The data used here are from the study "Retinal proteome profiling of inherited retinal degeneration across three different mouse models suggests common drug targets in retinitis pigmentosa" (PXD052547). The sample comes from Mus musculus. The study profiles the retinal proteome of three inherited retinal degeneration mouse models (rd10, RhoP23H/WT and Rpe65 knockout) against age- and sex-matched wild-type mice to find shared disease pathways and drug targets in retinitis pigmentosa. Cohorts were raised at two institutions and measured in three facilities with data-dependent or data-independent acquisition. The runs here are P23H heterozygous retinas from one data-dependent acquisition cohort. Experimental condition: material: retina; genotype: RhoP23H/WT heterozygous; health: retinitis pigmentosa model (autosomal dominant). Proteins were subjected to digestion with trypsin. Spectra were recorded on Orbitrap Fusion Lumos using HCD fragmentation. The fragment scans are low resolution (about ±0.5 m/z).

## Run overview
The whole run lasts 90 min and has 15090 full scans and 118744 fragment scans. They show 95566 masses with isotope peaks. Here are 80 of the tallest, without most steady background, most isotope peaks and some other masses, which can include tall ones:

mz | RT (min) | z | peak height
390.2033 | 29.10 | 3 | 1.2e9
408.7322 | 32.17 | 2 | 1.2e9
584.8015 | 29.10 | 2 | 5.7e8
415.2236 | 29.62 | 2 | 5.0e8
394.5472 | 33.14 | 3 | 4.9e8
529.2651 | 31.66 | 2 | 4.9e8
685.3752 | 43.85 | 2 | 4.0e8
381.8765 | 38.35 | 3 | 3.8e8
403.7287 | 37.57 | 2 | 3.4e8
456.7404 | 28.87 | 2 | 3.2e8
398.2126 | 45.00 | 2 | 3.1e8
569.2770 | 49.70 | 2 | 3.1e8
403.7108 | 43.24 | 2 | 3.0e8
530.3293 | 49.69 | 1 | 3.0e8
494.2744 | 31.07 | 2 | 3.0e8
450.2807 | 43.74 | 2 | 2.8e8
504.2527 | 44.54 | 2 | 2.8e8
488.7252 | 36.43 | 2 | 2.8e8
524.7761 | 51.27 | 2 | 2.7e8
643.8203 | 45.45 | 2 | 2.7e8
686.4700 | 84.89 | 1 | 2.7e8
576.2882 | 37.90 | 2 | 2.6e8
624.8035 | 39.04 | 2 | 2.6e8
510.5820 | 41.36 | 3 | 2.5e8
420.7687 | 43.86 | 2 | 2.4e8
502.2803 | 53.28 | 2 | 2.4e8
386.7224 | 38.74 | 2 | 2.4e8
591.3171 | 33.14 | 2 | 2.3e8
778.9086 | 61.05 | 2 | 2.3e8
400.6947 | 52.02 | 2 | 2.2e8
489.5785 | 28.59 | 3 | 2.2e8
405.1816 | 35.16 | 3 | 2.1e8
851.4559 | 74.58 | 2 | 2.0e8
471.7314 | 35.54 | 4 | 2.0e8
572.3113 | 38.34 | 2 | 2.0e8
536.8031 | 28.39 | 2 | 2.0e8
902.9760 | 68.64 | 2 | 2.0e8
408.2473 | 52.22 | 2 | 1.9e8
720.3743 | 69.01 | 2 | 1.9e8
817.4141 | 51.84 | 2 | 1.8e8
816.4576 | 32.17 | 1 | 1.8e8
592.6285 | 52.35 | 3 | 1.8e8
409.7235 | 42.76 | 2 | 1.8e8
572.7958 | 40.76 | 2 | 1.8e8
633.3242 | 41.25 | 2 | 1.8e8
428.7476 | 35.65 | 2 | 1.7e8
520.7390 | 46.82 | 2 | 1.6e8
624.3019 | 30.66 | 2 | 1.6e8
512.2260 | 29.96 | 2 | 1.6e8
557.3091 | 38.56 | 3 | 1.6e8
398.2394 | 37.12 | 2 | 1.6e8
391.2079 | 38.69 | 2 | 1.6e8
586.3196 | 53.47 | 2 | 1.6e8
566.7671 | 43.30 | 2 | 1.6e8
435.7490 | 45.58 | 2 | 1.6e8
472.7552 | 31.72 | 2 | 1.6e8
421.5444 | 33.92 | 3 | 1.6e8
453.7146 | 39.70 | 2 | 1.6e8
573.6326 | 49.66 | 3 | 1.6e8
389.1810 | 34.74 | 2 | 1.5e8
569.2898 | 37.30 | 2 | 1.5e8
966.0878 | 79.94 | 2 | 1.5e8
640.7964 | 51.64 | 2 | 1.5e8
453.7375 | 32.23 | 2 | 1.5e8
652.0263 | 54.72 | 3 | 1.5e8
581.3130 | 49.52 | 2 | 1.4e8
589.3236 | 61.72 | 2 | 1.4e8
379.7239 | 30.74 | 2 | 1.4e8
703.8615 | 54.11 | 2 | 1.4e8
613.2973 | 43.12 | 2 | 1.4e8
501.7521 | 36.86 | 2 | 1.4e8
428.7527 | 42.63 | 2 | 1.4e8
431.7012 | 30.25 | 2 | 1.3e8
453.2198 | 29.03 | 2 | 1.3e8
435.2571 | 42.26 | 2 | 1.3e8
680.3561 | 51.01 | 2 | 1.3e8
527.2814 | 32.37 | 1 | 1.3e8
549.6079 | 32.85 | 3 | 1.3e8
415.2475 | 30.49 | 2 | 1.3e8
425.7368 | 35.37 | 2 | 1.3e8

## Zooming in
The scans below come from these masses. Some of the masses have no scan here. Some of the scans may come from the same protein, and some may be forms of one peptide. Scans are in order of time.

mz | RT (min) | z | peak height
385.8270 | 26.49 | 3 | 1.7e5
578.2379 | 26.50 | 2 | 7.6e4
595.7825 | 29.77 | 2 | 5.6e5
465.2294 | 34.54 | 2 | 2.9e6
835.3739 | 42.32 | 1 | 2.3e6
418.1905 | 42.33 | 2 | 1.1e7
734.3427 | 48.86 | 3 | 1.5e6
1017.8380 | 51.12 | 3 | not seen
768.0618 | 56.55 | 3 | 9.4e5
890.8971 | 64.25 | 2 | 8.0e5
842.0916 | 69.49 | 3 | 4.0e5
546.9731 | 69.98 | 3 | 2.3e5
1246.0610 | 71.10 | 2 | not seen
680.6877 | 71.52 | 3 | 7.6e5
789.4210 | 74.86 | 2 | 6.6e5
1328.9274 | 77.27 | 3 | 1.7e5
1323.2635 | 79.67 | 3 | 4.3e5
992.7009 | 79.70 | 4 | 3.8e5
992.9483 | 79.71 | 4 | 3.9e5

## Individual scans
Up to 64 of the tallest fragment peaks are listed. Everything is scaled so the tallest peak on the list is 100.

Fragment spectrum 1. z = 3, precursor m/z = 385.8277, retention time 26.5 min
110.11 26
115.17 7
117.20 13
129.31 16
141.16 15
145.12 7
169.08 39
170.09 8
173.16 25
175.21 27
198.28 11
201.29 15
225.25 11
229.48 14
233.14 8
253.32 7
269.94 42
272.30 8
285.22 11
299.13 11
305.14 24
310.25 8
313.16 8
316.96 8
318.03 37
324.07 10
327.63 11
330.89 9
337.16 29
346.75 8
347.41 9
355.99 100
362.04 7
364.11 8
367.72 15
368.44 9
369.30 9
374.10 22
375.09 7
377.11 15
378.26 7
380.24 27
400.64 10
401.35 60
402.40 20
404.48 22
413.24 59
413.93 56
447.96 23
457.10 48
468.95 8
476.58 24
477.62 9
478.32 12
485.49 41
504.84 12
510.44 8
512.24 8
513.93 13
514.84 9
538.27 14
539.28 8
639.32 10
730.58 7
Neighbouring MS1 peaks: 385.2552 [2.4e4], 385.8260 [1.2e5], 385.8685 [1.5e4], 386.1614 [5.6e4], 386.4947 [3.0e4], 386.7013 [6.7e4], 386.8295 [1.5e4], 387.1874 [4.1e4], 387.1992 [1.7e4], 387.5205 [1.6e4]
Interpreted peaks: 110.11 -> imm(H) | 169.08 -> b2-H2O | 175.21 -> y1 | 201.29 -> y3²⁺ | 269.94 -> y4²⁺ or y7-H2O³⁺ | 313.16 -> b4-H2O | 355.99 -> y6²⁺ | 401.35 -> y3 | 402.40 -> y3 M+1 | 413.24 -> y7²⁺ | 457.10 -> y8²⁺ | 485.49 -> y9²⁺ | 513.93 -> y10²⁺ | 538.27 -> y4
Possible identities:
* EGGSDGDHPER, 99%

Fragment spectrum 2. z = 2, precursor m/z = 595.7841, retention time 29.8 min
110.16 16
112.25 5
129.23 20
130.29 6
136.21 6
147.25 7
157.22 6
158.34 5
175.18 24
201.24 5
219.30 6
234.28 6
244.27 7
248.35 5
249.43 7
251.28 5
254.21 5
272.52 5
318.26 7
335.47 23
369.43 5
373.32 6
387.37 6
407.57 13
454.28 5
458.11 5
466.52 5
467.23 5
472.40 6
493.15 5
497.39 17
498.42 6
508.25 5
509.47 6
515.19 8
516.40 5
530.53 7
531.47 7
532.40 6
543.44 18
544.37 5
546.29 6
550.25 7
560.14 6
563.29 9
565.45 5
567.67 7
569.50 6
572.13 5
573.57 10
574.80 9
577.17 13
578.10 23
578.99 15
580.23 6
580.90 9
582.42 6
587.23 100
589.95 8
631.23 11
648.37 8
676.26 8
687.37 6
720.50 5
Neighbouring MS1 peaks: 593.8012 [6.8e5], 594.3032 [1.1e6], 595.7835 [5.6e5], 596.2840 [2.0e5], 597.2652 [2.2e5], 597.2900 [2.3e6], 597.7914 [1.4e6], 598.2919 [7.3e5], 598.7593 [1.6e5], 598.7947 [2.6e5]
Interpreted peaks: 129.23 -> a1 | 157.22 -> y1-H2O | 175.18 -> y1 | 244.27 -> b2 | 318.26 -> y2-NH3 | 373.32 -> b3 | 543.44 -> b5 | 544.37 -> b5 M+1 | 587.23 -> parent-H2O²⁺ | 648.37 -> y5
Possible identities:
* RSEGLPSEC[Carbamidomethyl]R, 98%

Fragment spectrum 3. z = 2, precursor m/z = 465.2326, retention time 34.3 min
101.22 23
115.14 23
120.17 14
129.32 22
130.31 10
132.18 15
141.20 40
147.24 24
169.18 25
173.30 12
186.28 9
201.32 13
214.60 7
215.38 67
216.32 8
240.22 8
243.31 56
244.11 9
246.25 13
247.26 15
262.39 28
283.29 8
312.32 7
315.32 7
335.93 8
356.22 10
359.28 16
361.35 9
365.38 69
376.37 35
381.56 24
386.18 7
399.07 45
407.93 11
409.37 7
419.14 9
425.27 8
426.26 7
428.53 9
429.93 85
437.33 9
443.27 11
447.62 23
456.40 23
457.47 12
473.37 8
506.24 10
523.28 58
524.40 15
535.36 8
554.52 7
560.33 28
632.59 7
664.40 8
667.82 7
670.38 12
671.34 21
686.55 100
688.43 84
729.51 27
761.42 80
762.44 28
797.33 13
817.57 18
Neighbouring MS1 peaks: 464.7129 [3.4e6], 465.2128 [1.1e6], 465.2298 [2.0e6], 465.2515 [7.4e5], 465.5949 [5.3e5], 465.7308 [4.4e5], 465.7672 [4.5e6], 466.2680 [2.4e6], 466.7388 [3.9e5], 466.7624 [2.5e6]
Interpreted peaks: 129.32 -> y1-H2O | 147.24 -> y1 | 315.32 -> y3 | 356.22 -> b3-NH3 | 428.53 -> y4 | 456.40 -> parent-H2O²⁺ | 686.55 -> y6
Possible identities:
* ENEEIAPK, 85%
* NEEEIAPK, 5%
The order of two neighbouring residues is in doubt.

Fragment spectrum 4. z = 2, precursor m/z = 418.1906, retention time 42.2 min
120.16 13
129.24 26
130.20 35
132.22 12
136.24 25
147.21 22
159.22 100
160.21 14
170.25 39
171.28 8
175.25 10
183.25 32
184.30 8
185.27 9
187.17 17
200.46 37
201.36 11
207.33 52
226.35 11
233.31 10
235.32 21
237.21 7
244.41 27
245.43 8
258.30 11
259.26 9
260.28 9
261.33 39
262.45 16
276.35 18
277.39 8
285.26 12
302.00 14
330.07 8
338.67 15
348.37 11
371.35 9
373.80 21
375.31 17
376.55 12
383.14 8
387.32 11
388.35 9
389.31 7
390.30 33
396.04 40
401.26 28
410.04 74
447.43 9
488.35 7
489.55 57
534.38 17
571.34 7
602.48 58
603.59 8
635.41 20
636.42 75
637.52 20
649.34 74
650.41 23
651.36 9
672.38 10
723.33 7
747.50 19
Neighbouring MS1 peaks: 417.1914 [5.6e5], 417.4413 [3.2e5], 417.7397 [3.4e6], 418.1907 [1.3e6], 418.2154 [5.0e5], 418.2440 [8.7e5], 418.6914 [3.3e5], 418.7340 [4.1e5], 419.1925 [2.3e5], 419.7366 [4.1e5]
Interpreted peaks: 129.24 -> y1-H2O | 147.21 -> y1 | 159.22 -> a2 | 187.17 -> b2 | 261.33 -> y2 | 330.07 -> y3-H2O | 348.37 -> y3 | 488.35 -> b5 | 534.38 -> y5 | 649.34 -> y6 | 650.41 -> y6 M+1 | 672.38 -> b7-NH3
Possible identities:
* SVDEGSNK, 90%

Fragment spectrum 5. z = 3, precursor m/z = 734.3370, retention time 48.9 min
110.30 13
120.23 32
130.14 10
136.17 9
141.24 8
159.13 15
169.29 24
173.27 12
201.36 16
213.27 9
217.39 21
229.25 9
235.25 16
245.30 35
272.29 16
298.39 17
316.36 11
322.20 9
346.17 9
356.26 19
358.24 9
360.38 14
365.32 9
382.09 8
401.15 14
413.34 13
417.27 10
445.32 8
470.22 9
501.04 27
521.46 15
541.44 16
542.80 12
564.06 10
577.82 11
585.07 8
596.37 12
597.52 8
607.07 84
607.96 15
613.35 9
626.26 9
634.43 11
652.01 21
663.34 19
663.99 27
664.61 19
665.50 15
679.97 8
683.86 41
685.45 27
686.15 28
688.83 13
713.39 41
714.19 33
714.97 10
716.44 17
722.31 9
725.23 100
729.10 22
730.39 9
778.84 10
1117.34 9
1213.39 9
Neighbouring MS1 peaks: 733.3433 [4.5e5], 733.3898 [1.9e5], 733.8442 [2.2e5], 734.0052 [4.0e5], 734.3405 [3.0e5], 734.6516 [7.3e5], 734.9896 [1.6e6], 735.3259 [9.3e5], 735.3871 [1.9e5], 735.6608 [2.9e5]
Interpreted peaks: 173.27 -> b2 | 272.29 -> y2 or b3 | 401.15 -> b4 | 541.44 -> y4 | 607.07 -> y10²⁺ | 663.99 -> y11²⁺ | 778.84 -> y13²⁺
Possible identities:
* GDVEEDETIPDSEQ[Deamidated]DIRPR, 50%
* GDVEEDETIPDSEQDIRPR selected as M+1, 40%
* anything else, 10%

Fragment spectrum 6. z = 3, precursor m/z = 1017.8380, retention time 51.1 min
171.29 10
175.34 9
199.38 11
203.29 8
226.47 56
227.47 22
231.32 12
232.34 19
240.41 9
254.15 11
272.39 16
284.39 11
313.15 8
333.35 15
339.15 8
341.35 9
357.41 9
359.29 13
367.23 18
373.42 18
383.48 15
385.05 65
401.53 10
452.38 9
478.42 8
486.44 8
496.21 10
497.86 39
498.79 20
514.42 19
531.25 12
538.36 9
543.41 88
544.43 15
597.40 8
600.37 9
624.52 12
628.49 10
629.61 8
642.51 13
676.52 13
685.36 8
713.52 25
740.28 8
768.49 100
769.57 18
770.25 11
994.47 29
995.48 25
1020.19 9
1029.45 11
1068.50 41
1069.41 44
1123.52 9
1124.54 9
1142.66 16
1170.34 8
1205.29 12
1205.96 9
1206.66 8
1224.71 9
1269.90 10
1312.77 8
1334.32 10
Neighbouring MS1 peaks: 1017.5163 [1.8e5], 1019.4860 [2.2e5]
Interpreted peaks: 171.29 -> b2 | 175.34 -> y1 | 232.34 -> y2 | 272.39 -> y5²⁺ | 284.39 -> b3 | 333.35 -> y3 | 357.41 -> a4 or b7²⁺ | 385.05 -> y7²⁺ | 486.44 -> a5 | 497.86 -> y9²⁺ | 514.42 -> b5 | 543.41 -> y5 | 544.43 -> y5 M+1 | 624.52 -> b6-H2O | 642.51 -> b6 | 713.52 -> b7 | 768.49 -> y7 | 769.57 -> y7 M+1 | 1020.19 -> y20²⁺ or b21-H2O²⁺ | 1029.45 -> b21²⁺ | 1068.50 -> y21²⁺ | 1205.29 -> y24²⁺ | 1206.66 -> y11-H2O | 1224.71 -> y11
Possible identities:
* LGLTEQASDPKPGASTEGSTEPEPQPLTGR selected as M+1, 90%

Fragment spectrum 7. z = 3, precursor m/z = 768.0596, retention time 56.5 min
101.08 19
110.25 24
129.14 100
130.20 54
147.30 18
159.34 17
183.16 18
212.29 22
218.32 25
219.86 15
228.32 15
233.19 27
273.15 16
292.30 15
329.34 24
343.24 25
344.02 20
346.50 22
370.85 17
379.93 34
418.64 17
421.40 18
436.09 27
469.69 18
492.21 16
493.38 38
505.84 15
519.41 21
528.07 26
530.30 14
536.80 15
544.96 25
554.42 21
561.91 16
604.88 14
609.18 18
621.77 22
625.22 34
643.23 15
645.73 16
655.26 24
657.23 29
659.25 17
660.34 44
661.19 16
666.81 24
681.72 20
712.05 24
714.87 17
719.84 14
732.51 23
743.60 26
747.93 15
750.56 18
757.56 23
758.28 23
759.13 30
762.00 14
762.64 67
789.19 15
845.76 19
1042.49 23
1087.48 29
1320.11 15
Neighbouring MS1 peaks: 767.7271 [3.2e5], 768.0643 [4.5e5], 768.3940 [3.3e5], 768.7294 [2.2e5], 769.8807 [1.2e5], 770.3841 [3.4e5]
Interpreted peaks: 101.08 -> a1 | 110.25 -> imm(H) | 129.14 -> y1-H2O | 147.30 -> y1 | 218.32 -> y2 | 228.32 -> b2 | 343.24 -> b3 | 436.09 -> b8²⁺ | 493.38 -> y4 | 528.07 -> b10²⁺ | 757.56 -> b7 | 758.28 -> y6 | 762.00 -> parent-H2O³⁺ | 1042.49 -> b18²⁺ | 1087.48 -> y9 or y19²⁺
Possible identities:
* KVDGQQTIIAC[Carbamidomethyl]IESHQFQAK selected as M+1, 90%

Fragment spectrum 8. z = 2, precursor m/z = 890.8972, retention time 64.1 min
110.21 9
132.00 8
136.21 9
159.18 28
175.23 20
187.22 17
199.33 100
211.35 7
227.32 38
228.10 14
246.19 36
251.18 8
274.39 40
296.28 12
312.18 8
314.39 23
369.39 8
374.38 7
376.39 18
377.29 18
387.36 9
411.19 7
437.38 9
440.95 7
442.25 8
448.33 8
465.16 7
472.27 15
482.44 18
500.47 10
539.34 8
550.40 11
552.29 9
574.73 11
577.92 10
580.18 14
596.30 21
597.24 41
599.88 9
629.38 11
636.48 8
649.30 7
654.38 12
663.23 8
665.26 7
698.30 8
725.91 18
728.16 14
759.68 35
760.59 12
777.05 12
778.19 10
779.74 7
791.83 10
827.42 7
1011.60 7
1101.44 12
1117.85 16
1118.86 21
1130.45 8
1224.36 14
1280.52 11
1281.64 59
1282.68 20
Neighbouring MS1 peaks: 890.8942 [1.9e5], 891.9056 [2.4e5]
Interpreted peaks: 136.21 -> imm(Y) | 159.18 -> imm(W) | 175.23 -> y1 | 199.33 -> a2 | 227.32 -> b2 | 296.28 -> b3-H2O | 314.39 -> b3 | 377.29 -> y3 | 482.44 -> b4-H2O | 500.47 -> b4 | 597.24 -> y5 | 1281.64 -> y10 | 1282.68 -> y10 M+1
Possible identities:
* LISWYDNEYGYSN[Deamidated]R, 45%
* LISWYDN[Deamidated]EYGYSNR, 45%
Positional isomers that this scan does not fully resolve.

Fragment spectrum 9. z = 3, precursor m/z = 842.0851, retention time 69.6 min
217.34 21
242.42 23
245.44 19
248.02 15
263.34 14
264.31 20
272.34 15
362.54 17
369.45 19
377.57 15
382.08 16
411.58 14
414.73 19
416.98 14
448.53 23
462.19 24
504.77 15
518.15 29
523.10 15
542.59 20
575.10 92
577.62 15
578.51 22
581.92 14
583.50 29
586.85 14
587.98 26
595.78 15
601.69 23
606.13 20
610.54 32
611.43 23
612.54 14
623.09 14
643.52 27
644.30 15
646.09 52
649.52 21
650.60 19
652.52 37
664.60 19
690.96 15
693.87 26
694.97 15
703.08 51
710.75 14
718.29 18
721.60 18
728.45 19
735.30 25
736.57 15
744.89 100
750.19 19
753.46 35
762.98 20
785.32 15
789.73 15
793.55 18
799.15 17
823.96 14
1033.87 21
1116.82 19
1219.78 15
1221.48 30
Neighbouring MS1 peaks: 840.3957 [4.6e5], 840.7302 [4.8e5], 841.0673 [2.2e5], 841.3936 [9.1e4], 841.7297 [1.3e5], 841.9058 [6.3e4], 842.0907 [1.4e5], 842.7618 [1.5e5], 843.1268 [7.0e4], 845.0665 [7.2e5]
Interpreted peaks: no assignments
Possible identities: unknown

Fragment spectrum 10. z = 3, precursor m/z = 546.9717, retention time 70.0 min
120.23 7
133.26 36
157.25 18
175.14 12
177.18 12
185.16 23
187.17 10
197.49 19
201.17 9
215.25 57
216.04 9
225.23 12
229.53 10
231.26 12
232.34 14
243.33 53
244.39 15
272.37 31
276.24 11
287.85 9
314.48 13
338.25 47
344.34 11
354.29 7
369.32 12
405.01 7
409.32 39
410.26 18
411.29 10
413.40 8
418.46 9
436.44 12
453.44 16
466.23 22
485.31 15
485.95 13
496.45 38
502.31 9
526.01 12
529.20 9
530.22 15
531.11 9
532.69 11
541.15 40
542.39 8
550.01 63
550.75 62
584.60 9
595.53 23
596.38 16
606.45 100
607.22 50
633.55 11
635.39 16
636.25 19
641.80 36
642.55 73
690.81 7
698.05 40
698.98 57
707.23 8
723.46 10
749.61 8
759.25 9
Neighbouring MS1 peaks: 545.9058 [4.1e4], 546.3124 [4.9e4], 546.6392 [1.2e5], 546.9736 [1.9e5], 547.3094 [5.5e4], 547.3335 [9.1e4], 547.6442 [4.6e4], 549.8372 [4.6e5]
Interpreted peaks: 120.23 -> imm(F) | 157.25 -> y1-H2O | 175.14 -> y1 | 215.25 -> a2 | 243.33 -> b2 | 272.37 -> y2 | 405.01 -> y10³⁺ | 409.32 -> y3 | 496.45 -> y4 | 550.01 -> y9²⁺ | 595.53 -> y5 | 606.45 -> y10²⁺ | 641.80 -> y11²⁺ | 723.46 -> y6
Possible identities:
* ELLALEVFQVSHPR selected as M+1, 90%

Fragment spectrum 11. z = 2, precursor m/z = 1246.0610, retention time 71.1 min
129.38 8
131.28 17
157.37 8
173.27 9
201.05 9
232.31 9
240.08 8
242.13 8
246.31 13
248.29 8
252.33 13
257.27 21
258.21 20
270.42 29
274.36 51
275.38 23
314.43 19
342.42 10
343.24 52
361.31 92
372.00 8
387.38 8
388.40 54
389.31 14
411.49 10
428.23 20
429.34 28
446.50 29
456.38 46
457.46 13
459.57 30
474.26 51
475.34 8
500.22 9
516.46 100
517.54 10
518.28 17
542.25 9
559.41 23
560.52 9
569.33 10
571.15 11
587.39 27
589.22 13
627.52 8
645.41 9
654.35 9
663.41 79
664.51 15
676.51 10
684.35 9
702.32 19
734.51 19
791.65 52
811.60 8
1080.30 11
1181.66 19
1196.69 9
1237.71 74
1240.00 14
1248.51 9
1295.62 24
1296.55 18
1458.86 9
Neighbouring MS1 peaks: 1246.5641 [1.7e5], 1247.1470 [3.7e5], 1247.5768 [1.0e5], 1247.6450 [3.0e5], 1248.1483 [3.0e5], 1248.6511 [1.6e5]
Interpreted peaks: 129.38 -> y1-H2O | 246.31 -> a2 | 257.27 -> y2-H2O | 274.36 -> b2 | 343.24 -> b3-H2O | 361.31 -> b3 | 388.40 -> y3 | 389.31 -> y3 M+1 | 446.50 -> a4 | 456.38 -> b4-H2O | 457.46 -> b4-H2O M+1 | 459.57 -> y4 | 474.26 -> b4 | 475.34 -> b4 M+1 | 516.46 -> y5 | 517.54 -> y5 M+1 | 559.41 -> a5 | 569.33 -> b5-H2O | 587.39 -> b5 | 645.41 -> y6-H2O | 663.41 -> y6 | 664.51 -> y6 M+1 | 684.35 -> b6-H2O | 702.32 -> b6 | 734.51 -> y7 | 791.65 -> y8 | 1181.66 -> y11 | 1196.69 -> b10 | 1295.62 -> y12 | 1296.55 -> y12 M+1 | 1458.86 -> y13
Possible identities:
* LC[Carbamidomethyl]SLLDSEDYNTC[Carbamidomethyl]EGAFGALQK, 99%

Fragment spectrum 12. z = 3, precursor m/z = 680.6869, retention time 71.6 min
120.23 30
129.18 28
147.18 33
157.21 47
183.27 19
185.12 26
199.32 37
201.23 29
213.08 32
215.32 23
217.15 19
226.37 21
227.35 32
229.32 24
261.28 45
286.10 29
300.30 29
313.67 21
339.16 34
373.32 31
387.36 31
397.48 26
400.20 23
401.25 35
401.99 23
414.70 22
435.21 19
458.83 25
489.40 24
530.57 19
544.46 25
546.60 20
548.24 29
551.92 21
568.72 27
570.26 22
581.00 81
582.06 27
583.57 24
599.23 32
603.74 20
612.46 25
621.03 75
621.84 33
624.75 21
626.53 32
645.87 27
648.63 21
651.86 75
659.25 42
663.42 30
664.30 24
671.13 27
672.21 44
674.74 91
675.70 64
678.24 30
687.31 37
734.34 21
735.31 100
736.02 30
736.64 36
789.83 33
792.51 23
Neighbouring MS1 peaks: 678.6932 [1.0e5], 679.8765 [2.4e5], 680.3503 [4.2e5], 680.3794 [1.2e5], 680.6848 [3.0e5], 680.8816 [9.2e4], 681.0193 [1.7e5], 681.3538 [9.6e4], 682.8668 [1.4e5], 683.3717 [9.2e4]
Interpreted peaks: 129.18 -> y1-H2O | 147.18 -> y1 | 157.21 -> a2 | 185.12 -> b2 | 261.28 -> y2 | 300.30 -> b3 | 401.25 -> b4 | 489.40 -> y4 | 581.00 -> y15³⁺ | 621.03 -> y10²⁺ | 674.74 -> parent-H2O³⁺ | 735.31 -> y12²⁺
Possible identities:
* SPDTGLDLPQLLYHVENK selected as M+1, 90%

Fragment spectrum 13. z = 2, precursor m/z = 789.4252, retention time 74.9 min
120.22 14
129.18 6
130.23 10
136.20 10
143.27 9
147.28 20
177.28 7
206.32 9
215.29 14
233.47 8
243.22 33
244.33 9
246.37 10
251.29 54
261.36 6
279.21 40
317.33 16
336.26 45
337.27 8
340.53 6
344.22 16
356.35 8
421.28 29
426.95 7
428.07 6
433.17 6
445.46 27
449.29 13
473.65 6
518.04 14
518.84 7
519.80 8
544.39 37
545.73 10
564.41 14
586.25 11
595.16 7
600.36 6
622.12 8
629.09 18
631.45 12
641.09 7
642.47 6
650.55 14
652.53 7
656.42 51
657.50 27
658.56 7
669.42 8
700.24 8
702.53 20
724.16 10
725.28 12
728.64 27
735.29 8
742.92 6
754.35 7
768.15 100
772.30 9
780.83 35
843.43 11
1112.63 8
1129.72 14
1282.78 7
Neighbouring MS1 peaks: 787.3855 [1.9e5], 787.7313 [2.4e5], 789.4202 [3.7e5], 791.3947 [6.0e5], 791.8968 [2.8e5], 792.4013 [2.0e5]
Interpreted peaks: 120.22 -> imm(F) | 129.18 -> y1-H2O | 130.23 -> y1-NH3 | 147.28 -> y1 | 246.37 -> y2 | 251.29 -> a2 | 279.21 -> b2 | 317.33 -> y3 | 336.26 -> b3 | 421.28 -> a4 | 445.46 -> y4 | 449.29 -> b4 | 518.04 -> b9²⁺ | 544.39 -> y5 | 564.41 -> b5 | 622.12 -> y11²⁺ | 631.45 -> b11²⁺ | 650.55 -> y12²⁺ | 657.50 -> y6 | 658.56 -> y6 M+1 | 724.16 -> y13²⁺ | 728.64 -> y7 | 780.83 -> parent-H2O²⁺ | 1112.63 -> y10-NH3 | 1129.72 -> y10 | 1282.78 -> y12-NH3
Possible identities:
* MFGIDK[Carbamyl]DAIVQAVK, 90%

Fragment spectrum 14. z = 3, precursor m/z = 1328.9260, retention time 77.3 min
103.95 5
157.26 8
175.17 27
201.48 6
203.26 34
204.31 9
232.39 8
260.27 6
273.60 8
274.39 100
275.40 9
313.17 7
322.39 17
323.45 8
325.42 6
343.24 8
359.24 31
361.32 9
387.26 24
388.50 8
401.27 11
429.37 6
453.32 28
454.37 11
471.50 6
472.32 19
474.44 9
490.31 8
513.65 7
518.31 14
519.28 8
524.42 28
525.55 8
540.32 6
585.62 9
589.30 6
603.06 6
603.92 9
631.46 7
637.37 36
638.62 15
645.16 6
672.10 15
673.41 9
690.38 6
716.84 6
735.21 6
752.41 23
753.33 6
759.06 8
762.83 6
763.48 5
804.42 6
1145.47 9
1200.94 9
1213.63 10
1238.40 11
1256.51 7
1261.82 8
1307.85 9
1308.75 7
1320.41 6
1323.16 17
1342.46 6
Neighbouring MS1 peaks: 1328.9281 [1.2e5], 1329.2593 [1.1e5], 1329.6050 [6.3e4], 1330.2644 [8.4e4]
Interpreted peaks: 157.26 -> y1-H2O | 175.17 -> y1 | 203.26 -> b2 | 274.39 -> b3 | 322.39 -> y2 | 359.24 -> a4 | 387.26 -> b4 | 453.32 -> y3 | 454.37 -> y3 M+1 | 474.44 -> b5 | 524.42 -> y4 | 525.55 -> y4 M+1 | 637.37 -> y5 | 690.38 -> b7 | 752.41 -> y6 | 753.33 -> y6 M+1 | 762.83 -> y13²⁺ | 804.42 -> b8 | 1145.47 -> b11 or b22²⁺ | 1261.82 -> y35³⁺
Possible identities:
* MAAISESNIN[Deamidated]LC[Carbamidomethyl]GSHC[Carbamidomethyl]GVSIGEDGPSQM[Oxidation]ALEDLAMFR, 30%
* anything else, 70%

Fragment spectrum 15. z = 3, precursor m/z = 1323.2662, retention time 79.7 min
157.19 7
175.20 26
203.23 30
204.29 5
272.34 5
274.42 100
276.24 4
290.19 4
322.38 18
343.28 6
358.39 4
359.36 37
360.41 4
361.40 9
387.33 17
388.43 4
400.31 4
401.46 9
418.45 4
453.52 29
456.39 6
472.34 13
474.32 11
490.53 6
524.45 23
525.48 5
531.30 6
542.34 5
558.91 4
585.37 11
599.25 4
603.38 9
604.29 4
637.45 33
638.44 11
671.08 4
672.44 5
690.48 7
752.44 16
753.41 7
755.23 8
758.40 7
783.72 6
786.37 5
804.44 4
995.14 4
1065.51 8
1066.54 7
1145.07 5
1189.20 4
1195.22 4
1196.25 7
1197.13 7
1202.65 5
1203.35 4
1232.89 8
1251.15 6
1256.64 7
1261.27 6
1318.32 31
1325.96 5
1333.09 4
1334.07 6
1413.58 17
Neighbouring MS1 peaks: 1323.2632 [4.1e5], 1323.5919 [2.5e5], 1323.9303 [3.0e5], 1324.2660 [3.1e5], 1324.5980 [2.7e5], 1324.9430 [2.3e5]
Interpreted peaks: 157.19 -> y1-H2O | 175.20 -> y1 | 203.23 -> b2 | 274.42 -> b3 | 322.38 -> y2 | 359.36 -> a4 | 387.33 -> b4 | 388.43 -> b4 M+1 | 453.52 -> y3 | 456.39 -> b5-H2O | 474.32 -> b5 | 524.45 -> y4 | 525.48 -> y4 M+1 | 585.37 -> b6-H2O | 603.38 -> b6 | 604.29 -> b6 M+1 | 637.45 -> y5 | 638.44 -> y5 M+1 | 672.44 -> b7-H2O | 690.48 -> b7 | 752.44 -> y6 | 753.41 -> y6 M+1 | 783.72 -> y14²⁺ | 786.37 -> b8-H2O | 804.44 -> b8 | 995.14 -> b19²⁺ | 1065.51 -> y9
Possible identities:
* MAAISESNINLC[Carbamidomethyl]GSHC[Carbamidomethyl]GVSIGEDGPSQMALEDLAMFR, 99%

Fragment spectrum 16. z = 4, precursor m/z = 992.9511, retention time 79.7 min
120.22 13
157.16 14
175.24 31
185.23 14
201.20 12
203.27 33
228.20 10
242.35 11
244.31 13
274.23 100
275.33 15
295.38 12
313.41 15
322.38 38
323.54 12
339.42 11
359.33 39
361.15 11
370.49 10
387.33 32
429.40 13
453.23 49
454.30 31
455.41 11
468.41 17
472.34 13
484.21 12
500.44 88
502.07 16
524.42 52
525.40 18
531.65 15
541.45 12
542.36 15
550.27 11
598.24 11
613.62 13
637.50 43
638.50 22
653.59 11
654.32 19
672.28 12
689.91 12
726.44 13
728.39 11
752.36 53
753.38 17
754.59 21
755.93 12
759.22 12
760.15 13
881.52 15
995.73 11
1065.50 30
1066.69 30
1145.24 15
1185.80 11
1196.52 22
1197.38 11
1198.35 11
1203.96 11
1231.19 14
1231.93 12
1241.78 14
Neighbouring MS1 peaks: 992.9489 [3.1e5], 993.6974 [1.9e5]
Interpreted peaks: 120.22 -> imm(F) | 157.16 -> y1-H2O | 175.24 -> y1 | 185.23 -> b2-H2O | 203.27 -> b2 | 274.23 -> b3 | 322.38 -> y2 | 387.33 -> b4 | 453.23 -> y3 | 524.42 -> y4 | 525.40 -> y4 M+1 | 637.50 -> y5 | 638.50 -> y5 M+1 | 752.36 -> y6 | 753.38 -> y6 M+1 | 881.52 -> y7 | 1065.50 -> y9 | 1196.52 -> y10 | 1197.38 -> y10 M+1
Possible identities:
* MAAISESNINLC[Carbamidomethyl]GSHC[Carbamidomethyl]GVSIGEDGPSQMALEDLAMFR selected as M+1, 70%
* MAAISESNIN[Deamidated]LC[Carbamidomethyl]GSHC[Carbamidomethyl]GVSIGEDGPSQMALEDLAMFR, 10%
* MAAISESN[Deamidated]INLC[Carbamidomethyl]GSHC[Carbamidomethyl]GVSIGEDGPSQMALEDLAMFR, 5%
* anything else, 15%

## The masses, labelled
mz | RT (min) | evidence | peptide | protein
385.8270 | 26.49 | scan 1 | EGGSDGDHPER | Htatsf1
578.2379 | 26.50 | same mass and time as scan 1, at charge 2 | EGGSDGDHPER | Htatsf1
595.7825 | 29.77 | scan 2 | RSEGLPSEC[Carbamidomethyl]R | Hopx
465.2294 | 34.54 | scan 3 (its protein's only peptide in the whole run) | ENEEIAPK | Epb41 (rests on one peptide)
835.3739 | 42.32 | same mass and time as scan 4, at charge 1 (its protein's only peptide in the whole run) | SVDEGSNK | Mycbp2 (rests on one peptide)
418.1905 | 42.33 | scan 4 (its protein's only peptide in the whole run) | SVDEGSNK | Mycbp2 (rests on one peptide)
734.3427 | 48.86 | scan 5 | GDVEEDETIPDSEQ[Deamidated]DIRPR (modification uncertain) | Tnpo1
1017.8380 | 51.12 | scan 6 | LGLTEQASDPKPGASTEGSTEPEPQPLTGR selected as M+1 | Terf2ip
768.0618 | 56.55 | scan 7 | KVDGQQTIIAC[Carbamidomethyl]IESHQFQAK selected as M+1 | Capza2
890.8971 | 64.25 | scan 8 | LISWYDNEYGYSN[Deamidated]R (site uncertain) | Gapdh
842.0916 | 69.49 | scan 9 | unassigned | -
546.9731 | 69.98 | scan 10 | ELLALEVFQVSHPR selected as M+1 | Gstz1
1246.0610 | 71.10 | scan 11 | LC[Carbamidomethyl]SLLDSEDYNTC[Carbamidomethyl]EGAFGALQK | Tnpo1
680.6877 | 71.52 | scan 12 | SPDTGLDLPQLLYHVENK selected as M+1 | Inpp1
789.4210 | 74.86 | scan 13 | MFGIDK[Carbamyl]DAIVQAVK | Tkt
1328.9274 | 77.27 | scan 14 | MAAISESNIN[Deamidated]LC[Carbamidomethyl]GSHC[Carbamidomethyl]GVSIGEDGPSQM[Oxidation]ALEDLAMFR (only a guess) | Tkt, if the peptide is right
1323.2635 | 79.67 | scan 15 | MAAISESNINLC[Carbamidomethyl]GSHC[Carbamidomethyl]GVSIGEDGPSQMALEDLAMFR | Tkt
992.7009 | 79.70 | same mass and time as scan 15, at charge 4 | MAAISESNINLC[Carbamidomethyl]GSHC[Carbamidomethyl]GVSIGEDGPSQMALEDLAMFR | Tkt
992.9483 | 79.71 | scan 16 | MAAISESNINLC[Carbamidomethyl]GSHC[Carbamidomethyl]GVSIGEDGPSQMALEDLAMFR selected as M+1 (modification uncertain) | Tkt

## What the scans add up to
- Scans 5 and 11: 2 peptides of Transportin-1 (Tnpo1, Q8BFY9). These scans cover residues 141-162 and 328-346 of its 898 residues.
- Scans 13, 15 and 16: 2 peptides of Transketolase (Tkt, P40142). These scans cover residues 402-438 and 604-617 of its 623 residues. Scan 14 may belong here too.